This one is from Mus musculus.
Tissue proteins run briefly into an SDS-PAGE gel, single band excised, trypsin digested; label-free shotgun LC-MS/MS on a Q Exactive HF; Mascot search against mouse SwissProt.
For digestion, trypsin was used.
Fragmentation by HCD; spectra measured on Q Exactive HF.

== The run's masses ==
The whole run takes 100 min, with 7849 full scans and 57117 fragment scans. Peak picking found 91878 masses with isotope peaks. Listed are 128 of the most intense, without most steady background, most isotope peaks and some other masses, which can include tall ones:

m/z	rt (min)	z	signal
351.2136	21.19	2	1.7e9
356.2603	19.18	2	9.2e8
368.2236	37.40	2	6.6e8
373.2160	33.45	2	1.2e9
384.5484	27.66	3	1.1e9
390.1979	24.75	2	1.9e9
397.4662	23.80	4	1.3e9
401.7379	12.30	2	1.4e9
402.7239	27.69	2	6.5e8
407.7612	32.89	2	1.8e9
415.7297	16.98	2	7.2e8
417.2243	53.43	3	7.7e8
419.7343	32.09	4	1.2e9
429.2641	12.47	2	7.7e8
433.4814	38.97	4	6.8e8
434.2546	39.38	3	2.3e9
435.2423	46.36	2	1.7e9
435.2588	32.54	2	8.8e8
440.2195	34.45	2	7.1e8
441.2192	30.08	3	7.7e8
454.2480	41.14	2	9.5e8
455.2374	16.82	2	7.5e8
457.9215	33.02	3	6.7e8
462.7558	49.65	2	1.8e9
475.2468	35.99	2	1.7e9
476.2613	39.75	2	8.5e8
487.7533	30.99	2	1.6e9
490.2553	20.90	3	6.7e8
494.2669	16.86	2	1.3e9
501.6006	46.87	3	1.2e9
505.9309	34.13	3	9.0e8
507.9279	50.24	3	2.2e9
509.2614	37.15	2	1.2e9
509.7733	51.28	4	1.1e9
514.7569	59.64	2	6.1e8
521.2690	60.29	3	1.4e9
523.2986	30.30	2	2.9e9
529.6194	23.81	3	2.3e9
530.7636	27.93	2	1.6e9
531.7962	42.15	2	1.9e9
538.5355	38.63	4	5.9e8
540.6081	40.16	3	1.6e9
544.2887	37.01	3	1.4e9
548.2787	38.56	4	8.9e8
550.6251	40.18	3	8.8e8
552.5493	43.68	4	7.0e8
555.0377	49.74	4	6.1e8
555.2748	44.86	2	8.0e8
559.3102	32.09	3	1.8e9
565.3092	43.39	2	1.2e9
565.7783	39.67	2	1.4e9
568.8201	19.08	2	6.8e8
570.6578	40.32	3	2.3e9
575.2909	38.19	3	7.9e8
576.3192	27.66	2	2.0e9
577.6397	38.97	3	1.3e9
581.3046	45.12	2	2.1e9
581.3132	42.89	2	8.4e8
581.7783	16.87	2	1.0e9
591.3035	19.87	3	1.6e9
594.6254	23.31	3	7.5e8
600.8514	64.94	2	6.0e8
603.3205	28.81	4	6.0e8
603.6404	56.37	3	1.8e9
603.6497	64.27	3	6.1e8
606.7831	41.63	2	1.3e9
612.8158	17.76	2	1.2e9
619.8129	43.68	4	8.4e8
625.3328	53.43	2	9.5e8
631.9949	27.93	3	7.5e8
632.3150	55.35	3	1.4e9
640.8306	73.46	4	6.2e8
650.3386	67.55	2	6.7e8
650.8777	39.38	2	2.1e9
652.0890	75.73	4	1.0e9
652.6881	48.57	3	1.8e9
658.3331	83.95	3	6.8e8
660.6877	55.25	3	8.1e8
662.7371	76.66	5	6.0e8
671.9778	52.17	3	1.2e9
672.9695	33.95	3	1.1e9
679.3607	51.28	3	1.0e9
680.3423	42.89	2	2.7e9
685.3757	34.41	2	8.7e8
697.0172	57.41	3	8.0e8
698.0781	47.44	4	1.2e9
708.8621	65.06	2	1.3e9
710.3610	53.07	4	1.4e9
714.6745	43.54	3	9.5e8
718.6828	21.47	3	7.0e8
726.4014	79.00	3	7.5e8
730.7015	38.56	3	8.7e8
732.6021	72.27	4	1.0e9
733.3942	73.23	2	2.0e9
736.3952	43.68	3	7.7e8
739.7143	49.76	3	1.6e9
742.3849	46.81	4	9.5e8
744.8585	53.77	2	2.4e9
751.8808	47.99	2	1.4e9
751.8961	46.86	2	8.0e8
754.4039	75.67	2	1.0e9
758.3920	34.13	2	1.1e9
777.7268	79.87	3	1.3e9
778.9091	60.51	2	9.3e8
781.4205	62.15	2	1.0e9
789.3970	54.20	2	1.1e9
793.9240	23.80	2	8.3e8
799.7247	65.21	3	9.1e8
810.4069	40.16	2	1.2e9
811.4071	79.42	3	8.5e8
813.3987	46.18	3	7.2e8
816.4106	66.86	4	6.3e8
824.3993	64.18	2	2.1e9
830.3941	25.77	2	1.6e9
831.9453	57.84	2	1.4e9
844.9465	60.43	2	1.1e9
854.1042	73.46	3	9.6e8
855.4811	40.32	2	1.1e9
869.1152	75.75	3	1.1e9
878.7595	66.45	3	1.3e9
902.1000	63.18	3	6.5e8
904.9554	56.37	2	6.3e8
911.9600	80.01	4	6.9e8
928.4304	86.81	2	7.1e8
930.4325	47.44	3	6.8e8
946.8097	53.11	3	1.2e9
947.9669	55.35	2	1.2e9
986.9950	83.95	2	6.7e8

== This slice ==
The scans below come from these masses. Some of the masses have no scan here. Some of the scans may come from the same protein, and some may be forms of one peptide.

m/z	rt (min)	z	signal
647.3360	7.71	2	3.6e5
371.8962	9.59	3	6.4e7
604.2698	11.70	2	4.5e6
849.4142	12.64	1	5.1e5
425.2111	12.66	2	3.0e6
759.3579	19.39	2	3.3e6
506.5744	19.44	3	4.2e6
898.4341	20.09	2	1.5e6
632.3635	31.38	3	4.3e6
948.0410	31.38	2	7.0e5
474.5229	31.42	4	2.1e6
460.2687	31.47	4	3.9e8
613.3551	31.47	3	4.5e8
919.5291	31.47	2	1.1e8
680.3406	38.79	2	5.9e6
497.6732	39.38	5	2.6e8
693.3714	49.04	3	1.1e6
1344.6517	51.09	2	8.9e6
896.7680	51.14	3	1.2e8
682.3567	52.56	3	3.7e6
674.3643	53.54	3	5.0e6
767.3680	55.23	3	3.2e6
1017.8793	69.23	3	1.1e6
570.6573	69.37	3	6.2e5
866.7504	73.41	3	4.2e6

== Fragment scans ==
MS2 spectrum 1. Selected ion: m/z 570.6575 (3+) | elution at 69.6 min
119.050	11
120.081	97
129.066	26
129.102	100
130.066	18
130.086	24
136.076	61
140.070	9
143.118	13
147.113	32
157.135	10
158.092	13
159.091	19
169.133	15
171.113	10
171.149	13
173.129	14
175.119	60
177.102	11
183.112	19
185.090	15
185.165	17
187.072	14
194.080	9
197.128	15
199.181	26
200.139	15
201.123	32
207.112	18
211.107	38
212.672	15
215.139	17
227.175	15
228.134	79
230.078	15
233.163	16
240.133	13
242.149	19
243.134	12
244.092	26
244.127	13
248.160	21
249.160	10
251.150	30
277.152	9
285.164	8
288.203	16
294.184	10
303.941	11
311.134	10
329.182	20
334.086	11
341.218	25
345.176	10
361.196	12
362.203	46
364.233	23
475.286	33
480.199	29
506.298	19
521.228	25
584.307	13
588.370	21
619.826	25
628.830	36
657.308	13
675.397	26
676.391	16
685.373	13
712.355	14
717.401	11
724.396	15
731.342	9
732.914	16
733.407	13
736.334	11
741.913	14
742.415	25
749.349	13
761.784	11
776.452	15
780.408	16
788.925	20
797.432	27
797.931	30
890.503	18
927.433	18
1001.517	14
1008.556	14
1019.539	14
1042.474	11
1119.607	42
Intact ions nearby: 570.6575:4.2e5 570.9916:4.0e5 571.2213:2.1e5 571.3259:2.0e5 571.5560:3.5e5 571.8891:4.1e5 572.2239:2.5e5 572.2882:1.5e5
Candidates: {"VQLLHTQNTSLINTK": "almost certain"}
From: Myosin-4 (Myh4, Q5SX39) (or a close relative)
Peak labels: 129.102 y1-H2O, 228.134 b2, 362.203 y3, 1119.607 y10, 211.107 b2-NH3, 628.830 y11++, 475.286 y4, 147.113 y1, 797.931 y14-NH3++ isotope, 797.432 y14-NH3++, 675.397 y6, 619.826 y11-H2O++, 341.218 b3, 742.415 y13++ isotope, 130.086 y1-NH3, 364.233 int LLH, 248.160 y2, 588.370 y5, 329.182 int INT, 890.503 y8, 732.914 y13-H2O++, 200.139 a2, 776.452 y7, 741.913 y13++, 1001.517 y9-NH3, 685.373 y12++, 733.407 y13-NH3++, 345.176 y3-NH3

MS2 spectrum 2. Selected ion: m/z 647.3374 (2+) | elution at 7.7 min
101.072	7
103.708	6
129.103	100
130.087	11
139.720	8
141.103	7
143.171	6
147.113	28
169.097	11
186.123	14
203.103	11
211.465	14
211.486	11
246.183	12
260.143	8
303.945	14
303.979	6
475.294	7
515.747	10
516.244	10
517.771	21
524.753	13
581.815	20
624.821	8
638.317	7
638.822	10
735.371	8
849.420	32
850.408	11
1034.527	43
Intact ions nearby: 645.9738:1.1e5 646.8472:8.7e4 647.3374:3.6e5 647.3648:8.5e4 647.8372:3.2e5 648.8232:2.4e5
Candidates: {"MKK[+57.0215]NMEQTVK": "highly likely"}
From: Myosin-4 (Myh4, Q5SX39) (or a close relative)
Peak labels: 129.103 y1-H2O, 1034.527 y8, 849.420 y7, 147.113 y1, 517.771 y8++, 581.815 y9++, 524.753 b8++, 246.183 y2, 130.087 y1-NH3, 516.244 b8-NH3++, 515.747 b8-H2O++, 638.822 prec-NH3++, 735.371 y6, 260.143 b2, 475.294 y4, 101.072 imm. Q

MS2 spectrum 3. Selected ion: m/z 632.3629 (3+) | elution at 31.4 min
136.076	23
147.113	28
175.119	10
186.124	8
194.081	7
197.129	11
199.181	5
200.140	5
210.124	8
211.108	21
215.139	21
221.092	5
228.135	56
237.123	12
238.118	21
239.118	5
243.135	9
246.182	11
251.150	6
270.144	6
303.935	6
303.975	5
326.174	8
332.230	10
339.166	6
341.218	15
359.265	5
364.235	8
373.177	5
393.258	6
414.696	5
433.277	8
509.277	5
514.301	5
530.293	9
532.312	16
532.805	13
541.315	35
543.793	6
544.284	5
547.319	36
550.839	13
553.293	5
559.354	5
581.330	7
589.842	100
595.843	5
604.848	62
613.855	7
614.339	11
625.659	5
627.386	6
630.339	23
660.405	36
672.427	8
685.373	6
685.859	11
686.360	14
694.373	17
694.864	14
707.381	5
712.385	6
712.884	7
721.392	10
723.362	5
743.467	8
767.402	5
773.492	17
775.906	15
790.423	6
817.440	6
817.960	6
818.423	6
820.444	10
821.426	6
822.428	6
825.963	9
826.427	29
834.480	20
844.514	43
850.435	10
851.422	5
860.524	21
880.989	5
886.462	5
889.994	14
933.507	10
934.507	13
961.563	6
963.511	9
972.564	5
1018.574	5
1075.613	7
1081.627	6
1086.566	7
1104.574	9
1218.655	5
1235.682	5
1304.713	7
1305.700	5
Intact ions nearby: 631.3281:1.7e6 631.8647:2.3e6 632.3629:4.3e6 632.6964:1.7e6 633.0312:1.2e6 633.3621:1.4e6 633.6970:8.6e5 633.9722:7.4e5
Relative to scan 1, this peptide measures about 185.12 Da heavier. The peaks in common include scan 1's b2, b3 and y1. Moved by the same mass: that scan's y2 to 433.277 (y3 here), y3 to 547.319 (y4 here), y4 to 660.405 (y5 here), y5 to 773.492 (y6 here), y6 to 860.524 (y7 here).
Candidates: {"VQLLHTQNTSLINTK[+57.0215]K": "highly likely"}
From: Myosin-4 (Myh4, Q5SX39) (or a close relative)
Peak labels: 228.135 b2, 660.405 y5, 547.319 y4, 147.113 y1, 860.524 y7, 211.108 b2-NH3, 834.480 y14++, 773.492 y6, 341.218 b3, 889.994 y15-NH3++, 934.507 b8, 332.230 y2, 721.392 y12++, 825.963 y14-NH3++, 530.293 y4-NH3, 1104.574 b10-H2O, 364.235 int LLH, 210.124 b2-H2O, 433.277 y3, 1304.713 y11, 712.884 y12-NH3++, 1075.613 y9, 961.563 y8, 712.385 y12-H2O++, 1235.682 b11, 514.301 int INTK[+57.0215], 1218.655 b11-NH3, 200.140 a2, 509.277 b9-H2O++

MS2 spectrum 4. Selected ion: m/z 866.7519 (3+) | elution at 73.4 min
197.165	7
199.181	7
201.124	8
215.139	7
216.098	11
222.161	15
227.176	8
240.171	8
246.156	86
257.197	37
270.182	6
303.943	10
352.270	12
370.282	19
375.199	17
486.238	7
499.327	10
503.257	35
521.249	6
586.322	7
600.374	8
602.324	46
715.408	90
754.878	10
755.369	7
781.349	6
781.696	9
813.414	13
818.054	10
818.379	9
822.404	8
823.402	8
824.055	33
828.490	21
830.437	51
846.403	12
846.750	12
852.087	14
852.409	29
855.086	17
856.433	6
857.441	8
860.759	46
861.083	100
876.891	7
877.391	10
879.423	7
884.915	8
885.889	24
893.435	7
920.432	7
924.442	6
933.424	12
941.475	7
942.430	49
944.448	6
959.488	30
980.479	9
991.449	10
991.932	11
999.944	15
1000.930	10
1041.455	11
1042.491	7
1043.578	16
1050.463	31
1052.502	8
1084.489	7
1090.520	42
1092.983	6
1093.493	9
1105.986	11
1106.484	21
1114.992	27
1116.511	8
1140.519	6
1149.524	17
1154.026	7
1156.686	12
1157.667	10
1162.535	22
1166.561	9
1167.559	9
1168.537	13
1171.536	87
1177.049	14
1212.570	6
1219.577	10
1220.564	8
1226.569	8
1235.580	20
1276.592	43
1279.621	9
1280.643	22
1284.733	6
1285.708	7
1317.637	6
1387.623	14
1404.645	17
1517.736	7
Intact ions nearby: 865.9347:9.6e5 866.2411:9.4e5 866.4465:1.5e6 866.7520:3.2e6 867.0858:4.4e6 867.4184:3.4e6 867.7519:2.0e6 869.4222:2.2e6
Candidates: not identified

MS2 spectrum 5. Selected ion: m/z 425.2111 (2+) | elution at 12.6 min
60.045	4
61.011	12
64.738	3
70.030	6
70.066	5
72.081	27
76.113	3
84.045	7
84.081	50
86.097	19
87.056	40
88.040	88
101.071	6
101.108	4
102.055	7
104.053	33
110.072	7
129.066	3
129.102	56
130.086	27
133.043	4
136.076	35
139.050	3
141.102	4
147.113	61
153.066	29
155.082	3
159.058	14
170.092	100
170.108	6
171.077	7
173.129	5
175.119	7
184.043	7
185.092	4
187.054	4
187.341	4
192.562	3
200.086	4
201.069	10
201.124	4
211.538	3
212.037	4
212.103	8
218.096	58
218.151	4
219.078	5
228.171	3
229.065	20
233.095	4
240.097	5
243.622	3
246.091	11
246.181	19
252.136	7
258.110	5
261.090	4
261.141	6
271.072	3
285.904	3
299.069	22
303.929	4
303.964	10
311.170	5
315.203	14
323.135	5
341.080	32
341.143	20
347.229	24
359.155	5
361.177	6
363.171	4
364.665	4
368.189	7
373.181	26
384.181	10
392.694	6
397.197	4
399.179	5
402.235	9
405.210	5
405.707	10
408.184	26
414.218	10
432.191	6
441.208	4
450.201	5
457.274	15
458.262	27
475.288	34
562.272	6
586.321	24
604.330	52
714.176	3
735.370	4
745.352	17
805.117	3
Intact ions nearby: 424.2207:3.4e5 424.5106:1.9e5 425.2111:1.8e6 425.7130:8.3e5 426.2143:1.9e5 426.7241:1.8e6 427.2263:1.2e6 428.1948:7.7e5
Against scan 2, this peptide measures about 444.25 Da lighter. Shared peaks include that scan's y1, y2, y4 and y6.
Candidates: {"NMEQTVK": "almost certain"}
From: Myosin-4 (Myh4, Q5SX39) (or a close relative)
Peak labels: 147.113 y1, 218.096 a2, 129.102 y1-H2O, 604.330 y5, 84.081 imm. K-NH3, 87.056 a1, 475.288 y4, 104.053 imm. M, 130.086 y1-NH3, 72.081 imm. V, 458.262 y4-NH3, 347.229 y3, 586.321 y5-H2O, 341.143 int EQT-H2O, 229.065 b2-NH3, 246.181 y2, 457.274 y4-H2O, 246.091 b2, 102.055 imm. E, 84.045 imm. E-H2O, 368.189 y6++, 101.071 imm. Q, 359.155 int EQT, 735.370 y6, 101.108 imm. K, 228.171 y2-H2O
Likely interfering peptide: KSM[+15.9949]SVYC[+57.0215]SPAK (3+), giving 218.151 y2, 315.203 y3, 363.171 b3, 402.235 y4, 450.201 b4

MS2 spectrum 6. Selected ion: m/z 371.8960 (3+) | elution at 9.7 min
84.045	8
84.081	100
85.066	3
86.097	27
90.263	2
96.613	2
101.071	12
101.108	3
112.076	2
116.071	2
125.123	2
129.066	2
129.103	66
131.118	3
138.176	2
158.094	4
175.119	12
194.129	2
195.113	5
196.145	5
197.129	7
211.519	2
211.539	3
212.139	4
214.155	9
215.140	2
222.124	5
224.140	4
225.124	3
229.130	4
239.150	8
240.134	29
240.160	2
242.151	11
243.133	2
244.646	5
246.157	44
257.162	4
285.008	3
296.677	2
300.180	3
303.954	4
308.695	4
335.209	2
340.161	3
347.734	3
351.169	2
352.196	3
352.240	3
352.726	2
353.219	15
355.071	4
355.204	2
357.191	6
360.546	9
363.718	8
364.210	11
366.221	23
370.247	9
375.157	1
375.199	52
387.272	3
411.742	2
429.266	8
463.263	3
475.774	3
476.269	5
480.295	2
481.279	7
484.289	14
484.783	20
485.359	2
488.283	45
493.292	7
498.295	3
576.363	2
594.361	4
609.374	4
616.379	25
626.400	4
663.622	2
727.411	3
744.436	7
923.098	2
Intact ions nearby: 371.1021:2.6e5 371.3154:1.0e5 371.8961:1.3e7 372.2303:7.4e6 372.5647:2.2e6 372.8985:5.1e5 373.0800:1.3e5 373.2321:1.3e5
Candidates: {"KQIQKLEAR": "about even", "KQLQKLEAR": "about even"}
From: Myosin-4 (Myh4, Q5SX39) (or a close relative)
Peak labels under the best match: 84.081 imm. K-NH3, 375.199 y3, 488.283 y4, 246.157 y2, 240.134 b2-NH3, 86.097 imm. L/I, 616.379 y5, 366.221 prec-NH3+++, 484.783 y8-NH3++, 353.219 b3-NH3, 484.289 y8-H2O++, 175.119 y1, 101.071 imm. Q, 364.210 y6-NH3++, 242.151 int QI, 214.155 int QI-CO, 370.247 b3, 84.045 imm. E-H2O, 363.718 y6-H2O++, 429.266 y7++, 239.150 b2-H2O, 493.292 y8++, 481.279 b4-NH3, 744.436 y6, 357.191 y3-H2O, 244.646 y4++, 308.695 y5++, 257.162 b2, 626.400 b5, 229.130 y2-NH3, 158.094 y1-NH3, 609.374 b5-NH3, 101.108 a1, 727.411 y6-NH3, 225.124 int LE-H2O, 352.240 b3-H2O, 300.180 y5-NH3++, 480.295 b4-H2O, 243.133 int LE, 215.140 int LE-CO

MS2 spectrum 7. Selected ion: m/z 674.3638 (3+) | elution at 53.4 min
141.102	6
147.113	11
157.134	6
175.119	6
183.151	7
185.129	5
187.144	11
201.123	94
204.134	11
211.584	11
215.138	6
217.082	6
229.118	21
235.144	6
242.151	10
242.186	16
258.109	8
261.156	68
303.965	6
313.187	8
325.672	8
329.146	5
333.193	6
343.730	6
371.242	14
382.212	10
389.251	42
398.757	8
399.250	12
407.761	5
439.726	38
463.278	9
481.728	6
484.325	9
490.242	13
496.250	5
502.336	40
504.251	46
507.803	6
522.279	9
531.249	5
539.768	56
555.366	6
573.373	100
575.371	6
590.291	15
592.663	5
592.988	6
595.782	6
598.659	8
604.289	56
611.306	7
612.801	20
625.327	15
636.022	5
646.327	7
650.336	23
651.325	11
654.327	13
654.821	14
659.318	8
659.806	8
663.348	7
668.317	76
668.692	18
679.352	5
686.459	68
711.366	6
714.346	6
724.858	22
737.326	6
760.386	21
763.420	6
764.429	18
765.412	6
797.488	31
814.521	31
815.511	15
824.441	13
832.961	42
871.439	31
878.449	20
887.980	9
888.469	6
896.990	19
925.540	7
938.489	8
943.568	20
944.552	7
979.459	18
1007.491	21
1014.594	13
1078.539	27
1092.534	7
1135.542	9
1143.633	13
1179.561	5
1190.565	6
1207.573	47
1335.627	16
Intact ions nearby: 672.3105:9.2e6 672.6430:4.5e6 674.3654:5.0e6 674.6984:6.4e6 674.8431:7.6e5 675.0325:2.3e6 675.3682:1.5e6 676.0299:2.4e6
Candidates: {"DLQHRLDEAEQLALKGGK": "about even", "DLQHRLDEAEQIALKGGK": "about even"}
From: Myosin-4 (Myh4, Q5SX39) (or a close relative)
Peak labels under the best match: 573.373 y6, 201.123 a2, 668.317 b11++, 686.459 y7, 261.156 y3, 539.768 b9++, 604.289 b10++, 1207.573 b10, 504.251 b8++, 389.251 y4, 832.961 y15++, 502.336 y5, 439.726 b7++, 797.488 y8-NH3, 814.521 y8, 1078.539 b9, 650.336 b5, 724.858 b12++, 1007.491 b8, 760.386 b13++, 229.118 b2, 943.568 y9, 878.449 b7, 896.990 y16++, 764.429 y14++, 668.692 prec-NH3+++, 242.186 int LK, 1335.627 b11, 371.242 y4-H2O, 1014.594 y10, 824.441 y15-NH3++, 1143.633 y11, 399.250 y8-NH3++, 147.113 y1, 204.134 y2, 382.212 b6++, 242.151 int LQ, 522.279 int HRLD, 463.278 y9-H2O++, 887.980 y16-H2O++, 325.672 b5++, 659.318 b11-H2O++, 258.109 int EQ, 659.806 b11-NH3++, 313.187 int QLA, 925.540 y9-H2O, 888.469 y16-NH3++, 157.134 int LA-CO, 343.730 y7++, 507.803 y10++, 595.782 b10-NH3++, 763.420 b6, 329.146 int AEQ, 636.022 y17+++, 531.249 b9-NH3++, 185.129 int LA, 407.761 y8++

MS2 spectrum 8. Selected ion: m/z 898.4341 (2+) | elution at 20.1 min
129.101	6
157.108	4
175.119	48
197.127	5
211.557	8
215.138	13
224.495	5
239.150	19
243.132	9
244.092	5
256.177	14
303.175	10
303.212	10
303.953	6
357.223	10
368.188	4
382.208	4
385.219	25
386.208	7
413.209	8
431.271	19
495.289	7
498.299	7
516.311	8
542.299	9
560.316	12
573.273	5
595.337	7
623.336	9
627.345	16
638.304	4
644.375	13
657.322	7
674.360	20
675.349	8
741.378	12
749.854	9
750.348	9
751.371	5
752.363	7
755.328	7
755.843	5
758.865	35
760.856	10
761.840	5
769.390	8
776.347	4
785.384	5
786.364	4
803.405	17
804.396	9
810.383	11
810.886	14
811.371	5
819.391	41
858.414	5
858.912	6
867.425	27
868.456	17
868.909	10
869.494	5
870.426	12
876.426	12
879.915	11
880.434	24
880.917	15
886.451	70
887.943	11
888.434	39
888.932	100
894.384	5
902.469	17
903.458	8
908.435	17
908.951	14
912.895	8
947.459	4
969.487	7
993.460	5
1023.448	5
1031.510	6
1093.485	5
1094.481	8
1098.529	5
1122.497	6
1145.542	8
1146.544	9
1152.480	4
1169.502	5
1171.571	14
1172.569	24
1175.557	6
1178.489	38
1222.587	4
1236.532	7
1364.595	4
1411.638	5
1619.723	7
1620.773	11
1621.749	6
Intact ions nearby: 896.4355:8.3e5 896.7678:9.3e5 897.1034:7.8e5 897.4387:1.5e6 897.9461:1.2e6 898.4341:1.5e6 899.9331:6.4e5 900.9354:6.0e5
Candidates: {"VRELENEVENEQKR plus an aluminium ion in place of three protons (+23.958 Da), site not determined": "highly likely"}
From: Myosin-4 (Myh4, Q5SX39)
Peak labels: 175.119 y1, 385.219 b3, 674.360 y5, 431.271 y3, 239.150 b2-NH3, 803.405 y6, 902.469 y7, 627.345 b5, 256.177 b2, 560.316 y4, 741.378 b6, 303.212 y2, 357.223 a3, 542.299 y4-H2O, 657.322 y5-NH3, 1236.532 b10, 498.299 b4, 1621.749 b13, 1122.497 b9, 761.840 y12-H2O++, 811.371 b13++, 894.384 b7, 1169.502 y9, 993.460 b8, 785.384 y6-H2O, 1411.638 y11, 157.108 y1-H2O, 368.188 b3-NH3, 1152.480 y9-NH3, 786.364 y6-NH3

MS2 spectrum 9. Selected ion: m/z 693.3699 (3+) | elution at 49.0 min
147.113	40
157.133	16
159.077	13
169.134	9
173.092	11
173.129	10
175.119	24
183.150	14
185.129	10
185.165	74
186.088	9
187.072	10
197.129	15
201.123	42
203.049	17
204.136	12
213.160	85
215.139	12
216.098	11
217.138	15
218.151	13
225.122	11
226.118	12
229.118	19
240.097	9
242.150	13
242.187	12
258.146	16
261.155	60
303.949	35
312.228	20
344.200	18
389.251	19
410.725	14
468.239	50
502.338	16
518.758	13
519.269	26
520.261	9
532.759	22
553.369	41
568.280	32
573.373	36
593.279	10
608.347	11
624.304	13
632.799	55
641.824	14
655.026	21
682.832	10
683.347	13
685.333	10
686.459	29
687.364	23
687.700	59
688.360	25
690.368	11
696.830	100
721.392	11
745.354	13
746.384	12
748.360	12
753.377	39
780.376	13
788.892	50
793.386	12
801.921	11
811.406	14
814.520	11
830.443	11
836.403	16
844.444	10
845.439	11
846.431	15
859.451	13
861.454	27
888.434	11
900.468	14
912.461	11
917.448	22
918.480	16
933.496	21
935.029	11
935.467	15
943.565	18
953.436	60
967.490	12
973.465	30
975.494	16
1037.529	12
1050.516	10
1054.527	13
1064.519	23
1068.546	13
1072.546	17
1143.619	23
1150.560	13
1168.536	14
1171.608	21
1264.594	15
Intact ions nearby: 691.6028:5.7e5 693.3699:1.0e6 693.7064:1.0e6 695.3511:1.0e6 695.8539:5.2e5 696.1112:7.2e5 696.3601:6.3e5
Candidates: {"DLQH[+57.0215]RLDEAEQLALKGGK": "less likely", "DLQH[+57.0215]RLDEAEQIALKGGK": "less likely"}
From: Myosin-4 (Myh4, Q5SX39) (or a close relative), if the peptide is right
Peak labels under the best match: 696.830 b11++, 261.155 y3, 687.700 prec-NH3+++, 632.799 b10++, 468.239 b7++, 788.892 b13++, 201.123 a2, 147.113 y1, 753.377 b12++, 573.373 y6, 568.280 b9++, 686.459 y7, 1064.519 b8, 687.364 prec-H2O+++, 532.759 b8++, 917.448 b7-H2O, 655.026 y17+++, 229.118 b2, 389.251 y4, 943.565 y9, 502.338 y5, 157.133 int LA-CO, 1264.594 b10, 935.467 b7, 410.725 b6++, 900.468 b15-H2O++, 242.150 int LQ, 780.376 b13-NH3++, 242.187 int LK, 204.136 y2, 845.439 b14++, 814.520 y8, 185.129 int LA

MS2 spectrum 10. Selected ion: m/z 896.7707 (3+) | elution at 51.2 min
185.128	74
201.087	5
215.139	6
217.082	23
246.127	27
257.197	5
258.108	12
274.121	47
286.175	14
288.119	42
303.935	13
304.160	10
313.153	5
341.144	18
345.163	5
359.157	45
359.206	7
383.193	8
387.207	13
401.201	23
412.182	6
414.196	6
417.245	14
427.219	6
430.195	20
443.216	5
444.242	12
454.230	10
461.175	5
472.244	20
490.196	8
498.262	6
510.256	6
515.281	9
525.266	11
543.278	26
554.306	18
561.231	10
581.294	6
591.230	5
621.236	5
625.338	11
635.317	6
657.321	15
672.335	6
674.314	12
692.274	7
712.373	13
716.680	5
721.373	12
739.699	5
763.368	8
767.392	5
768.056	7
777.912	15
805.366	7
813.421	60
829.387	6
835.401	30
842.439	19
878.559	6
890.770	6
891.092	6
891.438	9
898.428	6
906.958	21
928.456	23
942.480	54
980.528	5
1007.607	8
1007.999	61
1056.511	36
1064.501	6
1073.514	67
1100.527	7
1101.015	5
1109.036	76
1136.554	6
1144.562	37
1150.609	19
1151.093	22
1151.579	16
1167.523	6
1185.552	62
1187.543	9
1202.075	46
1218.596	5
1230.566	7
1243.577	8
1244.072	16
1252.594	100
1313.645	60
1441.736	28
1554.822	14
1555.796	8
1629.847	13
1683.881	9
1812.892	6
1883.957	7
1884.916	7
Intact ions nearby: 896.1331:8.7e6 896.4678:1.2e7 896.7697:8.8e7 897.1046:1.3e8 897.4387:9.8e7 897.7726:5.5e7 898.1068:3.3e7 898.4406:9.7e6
Candidates: {"AITDAAMMAEELKKEQDTSAHLER": "almost certain"}
From: Myosin-4 (Myh4, Q5SX39) (or a close relative)
Peak labels: 1252.594 y22++, 1109.036 y19++, 185.128 b2, 1073.514 y18++, 1185.552 y10, 1007.999 y17++, 813.421 y7, 1313.645 y11, 942.480 y16++, 274.121 int AAM, 1202.075 y21++, 359.157 int TDAA, 288.119 int TDA, 1144.562 y20++, 1056.511 y9, 835.401 y22+++, 1441.736 y12, 543.278 b6, 217.082 int TD, 401.201 b4, 928.456 y8, 906.958 y15++, 472.244 b5, 842.439 y14++, 554.306 y4, 1244.072 y22-NH3++, 657.321 y11++, 777.912 y13++, 1554.822 y13, 417.245 y3, 286.175 b3, 712.373 y6, 444.242 a5, 258.108 int EQ, 721.373 y12++, 674.314 b7, 625.338 y5, 525.266 b6-H2O, 454.230 b5-H2O, 304.160 y2, 1683.881 y14, 515.281 a6, 1243.577 y22-H2O++, 383.193 b4-H2O, 1883.957 y16, 1100.527 y19-NH3++, 805.366 b8, 1064.501 y18-H2O++, 1812.892 y15, 1167.523 y10-H2O, 215.139 int IT, 891.092 prec-NH3+++, 890.770 prec-H2O+++, 898.428 y15-NH3++, 1136.554 b21++, 201.087 int AE, 443.216 int AEEL, 257.197 int KK

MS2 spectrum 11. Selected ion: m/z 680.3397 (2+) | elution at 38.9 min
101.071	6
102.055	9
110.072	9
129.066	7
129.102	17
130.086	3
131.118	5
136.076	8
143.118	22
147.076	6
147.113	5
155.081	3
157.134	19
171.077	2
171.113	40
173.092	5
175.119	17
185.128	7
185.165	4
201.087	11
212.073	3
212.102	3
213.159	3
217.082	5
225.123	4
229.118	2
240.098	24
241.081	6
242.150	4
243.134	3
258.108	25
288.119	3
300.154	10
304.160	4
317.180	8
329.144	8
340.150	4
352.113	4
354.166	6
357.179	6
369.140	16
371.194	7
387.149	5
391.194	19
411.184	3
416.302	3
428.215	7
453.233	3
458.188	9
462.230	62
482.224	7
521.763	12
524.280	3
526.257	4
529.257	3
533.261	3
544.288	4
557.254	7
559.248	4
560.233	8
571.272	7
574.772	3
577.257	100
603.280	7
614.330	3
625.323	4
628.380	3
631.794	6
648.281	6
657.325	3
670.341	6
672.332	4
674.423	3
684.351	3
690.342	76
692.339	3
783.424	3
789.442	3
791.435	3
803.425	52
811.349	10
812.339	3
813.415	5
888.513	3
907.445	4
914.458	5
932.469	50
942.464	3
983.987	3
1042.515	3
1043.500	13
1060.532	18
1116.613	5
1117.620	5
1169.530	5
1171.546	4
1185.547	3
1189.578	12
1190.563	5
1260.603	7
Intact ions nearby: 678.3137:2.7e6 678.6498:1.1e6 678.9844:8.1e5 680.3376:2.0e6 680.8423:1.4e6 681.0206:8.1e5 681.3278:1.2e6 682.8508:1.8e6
Candidates: {"VAEQELLDASER": "almost certain"}
From: Myosin-4 (Myh4, Q5SX39)
Peak labels: 577.257 y5, 690.342 y6, 462.230 y4, 803.425 y7, 932.469 y8, 171.113 b2, 258.108 int EQ, 240.098 int EQ-H2O, 143.118 a2, 391.194 y3, 1060.532 y9, 175.119 y1, 369.140 int EQE-H2O, 1043.500 y9-NH3, 1189.578 y10, 521.763 y9-H2O++, 201.087 int AE, 300.154 b3, 102.055 imm. E, 458.188 int AEQE, 329.144 int AEQ, 560.233 y5-NH3, 1260.603 y11, 371.194 int QEL, 557.254 b5, 428.215 b4, 101.071 imm. Q, 670.341 b6, 914.458 y8-H2O, 217.082 int SE, 387.149 int EQE, 173.092 int AE-CO, 672.332 y6-H2O, 225.123 int EL-H2O, 559.248 y5-H2O, 304.160 y2, 529.257 a5, 411.184 b4-NH3, 288.119 int ASE, 1042.515 y9-H2O, 243.134 int EL, 783.424 b7, 229.118 int LD

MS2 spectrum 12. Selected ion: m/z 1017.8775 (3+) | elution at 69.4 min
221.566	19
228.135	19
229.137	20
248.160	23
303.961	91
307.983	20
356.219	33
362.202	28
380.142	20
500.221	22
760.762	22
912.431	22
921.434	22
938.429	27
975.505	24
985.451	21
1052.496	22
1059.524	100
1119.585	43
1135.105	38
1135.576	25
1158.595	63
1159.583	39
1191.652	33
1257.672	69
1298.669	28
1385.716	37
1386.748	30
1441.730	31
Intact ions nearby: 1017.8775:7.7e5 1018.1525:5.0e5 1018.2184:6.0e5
Candidates: {"VAEQELLDASERVQLLHTQN[+0.9840]TSLINTK": "less likely", "VAEQELLDASERVQLLHTQ[+0.9840]NTSLINTK": "less likely", "VAEQELLDASERVQ[+0.9840]LLHTQNTSLINTK": "less likely"}
From: Myosin-4 (Myh4, Q5SX39), if the peptide is right
Peak labels under the best match: 1135.105 y20++, 1191.652 y21++, 362.202 y3, 248.160 y2

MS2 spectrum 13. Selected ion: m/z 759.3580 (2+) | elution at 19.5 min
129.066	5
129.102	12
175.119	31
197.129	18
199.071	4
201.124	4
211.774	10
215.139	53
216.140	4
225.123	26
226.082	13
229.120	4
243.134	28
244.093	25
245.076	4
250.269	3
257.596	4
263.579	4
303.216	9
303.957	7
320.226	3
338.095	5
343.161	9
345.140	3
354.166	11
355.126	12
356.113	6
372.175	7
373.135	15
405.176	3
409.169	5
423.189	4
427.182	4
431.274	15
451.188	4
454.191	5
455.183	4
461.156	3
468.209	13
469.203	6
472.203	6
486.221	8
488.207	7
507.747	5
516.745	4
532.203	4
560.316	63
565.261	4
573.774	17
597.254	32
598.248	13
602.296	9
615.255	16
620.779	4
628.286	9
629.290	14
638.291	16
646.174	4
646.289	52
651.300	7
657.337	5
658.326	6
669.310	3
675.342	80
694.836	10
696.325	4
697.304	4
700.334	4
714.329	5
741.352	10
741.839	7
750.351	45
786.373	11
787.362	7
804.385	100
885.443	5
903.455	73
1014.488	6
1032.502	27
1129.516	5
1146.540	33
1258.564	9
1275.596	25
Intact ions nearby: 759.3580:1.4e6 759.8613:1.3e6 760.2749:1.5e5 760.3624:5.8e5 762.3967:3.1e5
Compared with scan 8, the neutral mass is about 278.15 Da lighter. Recurring here: that scan's y1, y2, y3 and y4.
Candidates: {"ELENEVEN[+0.9840]EQKR": "almost certain"}
From: Myosin-4 (Myh4, Q5SX39)
Peak labels: 804.385 y6, 675.342 y5, 903.455 y7, 560.316 y4, 215.139 a2, 750.351 prec-H2O++, 1146.540 y9, 597.254 b5-H2O, 175.119 y1, 243.134 b2, 1032.502 y8, 225.123 b2-H2O, 244.093 int EN, 1275.596 y10, 573.774 y9++, 638.291 y10++, 431.274 y3, 373.135 int ENE, 629.290 y10-H2O++, 226.082 int EN-H2O, 468.209 b4-H2O, 355.126 int ENE-H2O, 354.166 b3-H2O, 786.373 y6-H2O, 694.836 y11++, 303.216 y2, 1258.564 y10-NH3, 343.161 int NEV, 486.221 b4, 787.362 y6-NH3, 372.175 b3, 472.203 int ENEV, 1014.488 y8-H2O, 657.337 y5-H2O, 714.329 b6, 507.747 y8-H2O++, 885.443 y7-H2O, 1129.516 y9-NH3, 697.304 b6-NH3, 229.120 int EV, 201.124 int EV-CO, 696.325 b6-H2O, 565.261 y9-NH3++, 245.076 int EN[+0.9840]

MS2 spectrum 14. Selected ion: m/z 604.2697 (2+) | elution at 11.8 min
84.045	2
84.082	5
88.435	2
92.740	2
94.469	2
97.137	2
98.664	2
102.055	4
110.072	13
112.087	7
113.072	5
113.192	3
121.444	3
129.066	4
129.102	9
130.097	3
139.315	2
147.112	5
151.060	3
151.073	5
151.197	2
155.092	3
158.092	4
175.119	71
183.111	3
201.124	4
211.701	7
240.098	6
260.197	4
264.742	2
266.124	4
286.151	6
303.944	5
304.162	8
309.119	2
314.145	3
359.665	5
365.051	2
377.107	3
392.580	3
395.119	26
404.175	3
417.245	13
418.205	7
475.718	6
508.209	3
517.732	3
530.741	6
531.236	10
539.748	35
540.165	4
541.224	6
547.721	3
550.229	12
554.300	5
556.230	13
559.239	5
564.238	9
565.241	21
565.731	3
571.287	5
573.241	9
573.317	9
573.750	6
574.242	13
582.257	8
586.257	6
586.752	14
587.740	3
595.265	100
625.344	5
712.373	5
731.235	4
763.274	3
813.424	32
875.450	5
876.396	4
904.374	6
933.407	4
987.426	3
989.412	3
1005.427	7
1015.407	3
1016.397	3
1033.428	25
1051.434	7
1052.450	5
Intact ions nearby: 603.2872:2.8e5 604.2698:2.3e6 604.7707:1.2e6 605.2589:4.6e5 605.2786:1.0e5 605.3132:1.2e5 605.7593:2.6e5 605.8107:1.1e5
Candidates: none found

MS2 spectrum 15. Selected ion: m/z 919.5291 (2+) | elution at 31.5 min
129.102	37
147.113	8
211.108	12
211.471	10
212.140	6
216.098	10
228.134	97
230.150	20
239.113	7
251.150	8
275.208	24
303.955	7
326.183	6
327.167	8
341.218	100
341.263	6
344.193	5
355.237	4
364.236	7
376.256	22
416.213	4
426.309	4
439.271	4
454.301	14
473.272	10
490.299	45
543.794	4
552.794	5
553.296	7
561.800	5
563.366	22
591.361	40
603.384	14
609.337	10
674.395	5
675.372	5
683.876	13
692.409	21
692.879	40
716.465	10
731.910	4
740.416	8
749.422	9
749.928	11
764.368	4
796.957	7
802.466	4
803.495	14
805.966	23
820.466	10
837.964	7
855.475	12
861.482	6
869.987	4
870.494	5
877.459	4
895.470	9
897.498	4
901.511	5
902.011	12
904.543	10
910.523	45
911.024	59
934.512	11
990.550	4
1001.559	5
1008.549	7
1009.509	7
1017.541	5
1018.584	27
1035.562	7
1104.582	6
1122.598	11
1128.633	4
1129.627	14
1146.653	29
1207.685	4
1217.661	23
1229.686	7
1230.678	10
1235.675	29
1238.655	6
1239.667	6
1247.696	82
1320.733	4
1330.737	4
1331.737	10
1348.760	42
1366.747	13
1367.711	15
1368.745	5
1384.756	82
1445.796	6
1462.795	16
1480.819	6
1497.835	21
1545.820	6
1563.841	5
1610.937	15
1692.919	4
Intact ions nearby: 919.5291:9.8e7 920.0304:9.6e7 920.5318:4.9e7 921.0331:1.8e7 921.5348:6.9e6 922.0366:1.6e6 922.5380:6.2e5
Relative to scan 3, this peptide measures about 57.02 Da lighter. Recurring here: scan 3's b2, b3, b8, b11 and y1. Shifted by that mass: that scan's y2 to 275.208, y3 to 376.256, y4 to 490.299, y5 to 603.384, y6 to 716.465.
Candidates: {"VQLLHTQNTSLINTKK": "almost certain"}
From: Myosin-4 (Myh4, Q5SX39) (or a close relative)
Peak labels: 341.218 b3, 228.134 b2, 1384.756 y12, 1247.696 y11, 911.024 prec-NH3++, 910.523 prec-H2O++, 490.299 y4, 1348.760 b12, 591.361 b5, 692.879 y12++, 129.102 y1-H2O, 1146.653 y10, 1235.675 b11, 1018.584 y9, 275.208 y2, 805.966 y14++, 1217.661 b11-H2O, 376.256 y3, 563.366 a5, 692.409 b6, 1497.835 y13, 230.150 int TK, 1462.795 b13, 1610.937 y14, 1367.711 y12-NH3, 1129.627 y10-NH3, 603.384 y5, 454.301 b4, 803.495 y7, 1366.747 y12-H2O, 683.876 y12-H2O++, 211.108 b2-NH3, 934.512 b8, 749.928 y13++ isotope, 1122.598 b10, 609.337 b11-H2O++, 904.543 y8, 473.272 y4-NH3, 1230.678 y11-NH3, 716.465 y6, 216.098 int NT, 1331.737 b12-NH3, 820.466 b7, 749.422 y13++, 740.416 y13-H2O++, 251.150 int LH, 147.113 y1, 1229.686 y11-H2O, 364.236 int LLH, 837.964 b15-NH3++, 796.957 y14-H2O++, 1035.562 b9, 239.113 int HT, 1545.820 b14-H2O, 326.183 int NTK-H2O, 861.482 y15-NH3++, 1480.819 y13-NH3, 1104.582 b10-H2O, 212.140 int TK-H2O, 344.193 int NTK, 1017.541 b9-H2O, 1001.559 y9-NH3, 870.494 y15++ isotope, 1563.841 b14, 674.395 b6-H2O, 552.794 b10-H2O++, 561.800 b10++, 1207.685 a11, 1330.737 b12-H2O, 802.466 b7-H2O, 355.237 int QLL, 426.309 a4, 731.910 b13++, 1128.633 y10-H2O, 869.987 y15++, 416.213 int NTSL

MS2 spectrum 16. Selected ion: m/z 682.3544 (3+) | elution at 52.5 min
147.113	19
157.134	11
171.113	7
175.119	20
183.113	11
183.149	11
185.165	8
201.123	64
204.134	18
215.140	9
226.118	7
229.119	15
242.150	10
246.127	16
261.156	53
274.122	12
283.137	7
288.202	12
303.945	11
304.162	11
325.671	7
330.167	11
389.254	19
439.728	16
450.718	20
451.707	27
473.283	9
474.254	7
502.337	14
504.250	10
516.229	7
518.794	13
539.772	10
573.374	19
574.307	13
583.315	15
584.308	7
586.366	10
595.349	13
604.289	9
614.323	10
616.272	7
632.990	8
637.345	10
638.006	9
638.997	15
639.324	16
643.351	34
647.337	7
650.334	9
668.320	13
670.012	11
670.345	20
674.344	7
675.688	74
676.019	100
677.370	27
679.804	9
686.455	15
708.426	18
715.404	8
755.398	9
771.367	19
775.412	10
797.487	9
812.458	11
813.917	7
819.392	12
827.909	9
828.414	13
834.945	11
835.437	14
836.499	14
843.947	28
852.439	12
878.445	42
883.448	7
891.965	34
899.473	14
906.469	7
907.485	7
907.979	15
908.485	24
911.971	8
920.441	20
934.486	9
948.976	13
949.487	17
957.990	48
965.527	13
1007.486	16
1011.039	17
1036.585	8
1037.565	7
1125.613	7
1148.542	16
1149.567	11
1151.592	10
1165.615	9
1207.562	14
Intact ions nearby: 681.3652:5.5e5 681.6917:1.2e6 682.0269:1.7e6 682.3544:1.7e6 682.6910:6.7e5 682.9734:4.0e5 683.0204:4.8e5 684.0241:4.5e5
Candidates: {"DLQHRLDEAEQLALKGGK plus an aluminium ion in place of three protons (+23.958 Da), site not determined": "about even", "DLQHRLDEAEQIALKGGK, carrying an aluminium ion in place of three protons (+23.958 Da) at an undetermined site": "about even"}
From: Myosin-4 (Myh4, Q5SX39) (or a close relative)
Peak labels under the best match: 201.123 a2, 261.156 y3, 878.445 b7, 573.374 y6, 147.113 y1, 389.254 y4, 204.134 y2, 949.487 y9-H2O, 439.728 b7++, 1007.486 b8, 229.119 b2, 686.455 y7, 502.337 y5, 965.527 y17++, 1149.567 y11-H2O, 539.772 b9++, 504.250 b8++, 797.487 y8-NH3, 650.334 b5, 616.272 b10++, 325.671 b5++, 584.308 y11++

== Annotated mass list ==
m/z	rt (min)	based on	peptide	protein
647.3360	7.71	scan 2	MKK[+57.0215]NMEQTVK	Myh4 (or a close relative)
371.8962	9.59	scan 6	KQIQKLEAR (I or L uncertain)	Myh4 (or a close relative)
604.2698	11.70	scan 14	unassigned	-
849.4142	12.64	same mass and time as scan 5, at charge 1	NMEQTVK	Myh4 (or a close relative)
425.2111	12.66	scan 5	NMEQTVK	Myh4 (or a close relative)
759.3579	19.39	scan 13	ELENEVEN[+0.9840]EQKR	Myh4
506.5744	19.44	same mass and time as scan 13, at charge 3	ELENEVEN[+0.9840]EQKR	Myh4
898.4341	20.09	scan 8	VRELENEVENEQKR and an aluminium ion in place of three protons (+23.958 Da), position not fixed by the fragments	Myh4
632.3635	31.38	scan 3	VQLLHTQNTSLINTK[+57.0215]K	Myh4 (or a close relative)
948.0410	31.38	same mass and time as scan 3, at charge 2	VQLLHTQNTSLINTK[+57.0215]K	Myh4 (or a close relative)
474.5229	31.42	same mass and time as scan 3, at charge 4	VQLLHTQNTSLINTK[+57.0215]K	Myh4 (or a close relative)
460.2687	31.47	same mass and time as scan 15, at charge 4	VQLLHTQNTSLINTKK	Myh4 (or a close relative)
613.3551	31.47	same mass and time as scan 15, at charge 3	VQLLHTQNTSLINTKK	Myh4 (or a close relative)
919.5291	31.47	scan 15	VQLLHTQNTSLINTKK	Myh4 (or a close relative)
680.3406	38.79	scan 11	VAEQELLDASER	Myh4
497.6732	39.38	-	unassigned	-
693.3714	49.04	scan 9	DLQH[+57.0215]RLDEAEQLALKGGK (only a guess)	Myh4 (or a close relative), if the peptide is right
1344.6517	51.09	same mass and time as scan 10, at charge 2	AITDAAMMAEELKKEQDTSAHLER	Myh4 (or a close relative)
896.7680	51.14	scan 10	AITDAAMMAEELKKEQDTSAHLER	Myh4 (or a close relative)
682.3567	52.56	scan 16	DLQHRLDEAEQLALKGGK with an aluminium ion in place of three protons (+23.958 Da); the site is not settled (I or L uncertain)	Myh4 (or a close relative)
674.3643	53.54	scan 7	DLQHRLDEAEQLALKGGK (I or L uncertain)	Myh4 (or a close relative)
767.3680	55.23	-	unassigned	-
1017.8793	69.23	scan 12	VAEQELLDASERVQLLHTQN[+0.9840]TSLINTK (only a guess)	Myh4, if the peptide is right
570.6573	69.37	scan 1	VQLLHTQNTSLINTK	Myh4 (or a close relative)
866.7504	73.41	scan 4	unassigned	-

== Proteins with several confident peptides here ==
- Scans 1, 2, 3, 5, 6, 7, 8, 10, 11, 13, 15 and 16: 10 peptides of Myosin-4 (Myh4, Q5SX39). These scans cover residues 1705-1732 and 1762-1836 of its 1939 residues. 7 of the peptides could also come from a close relative. Scans 9 and 12 may belong here too.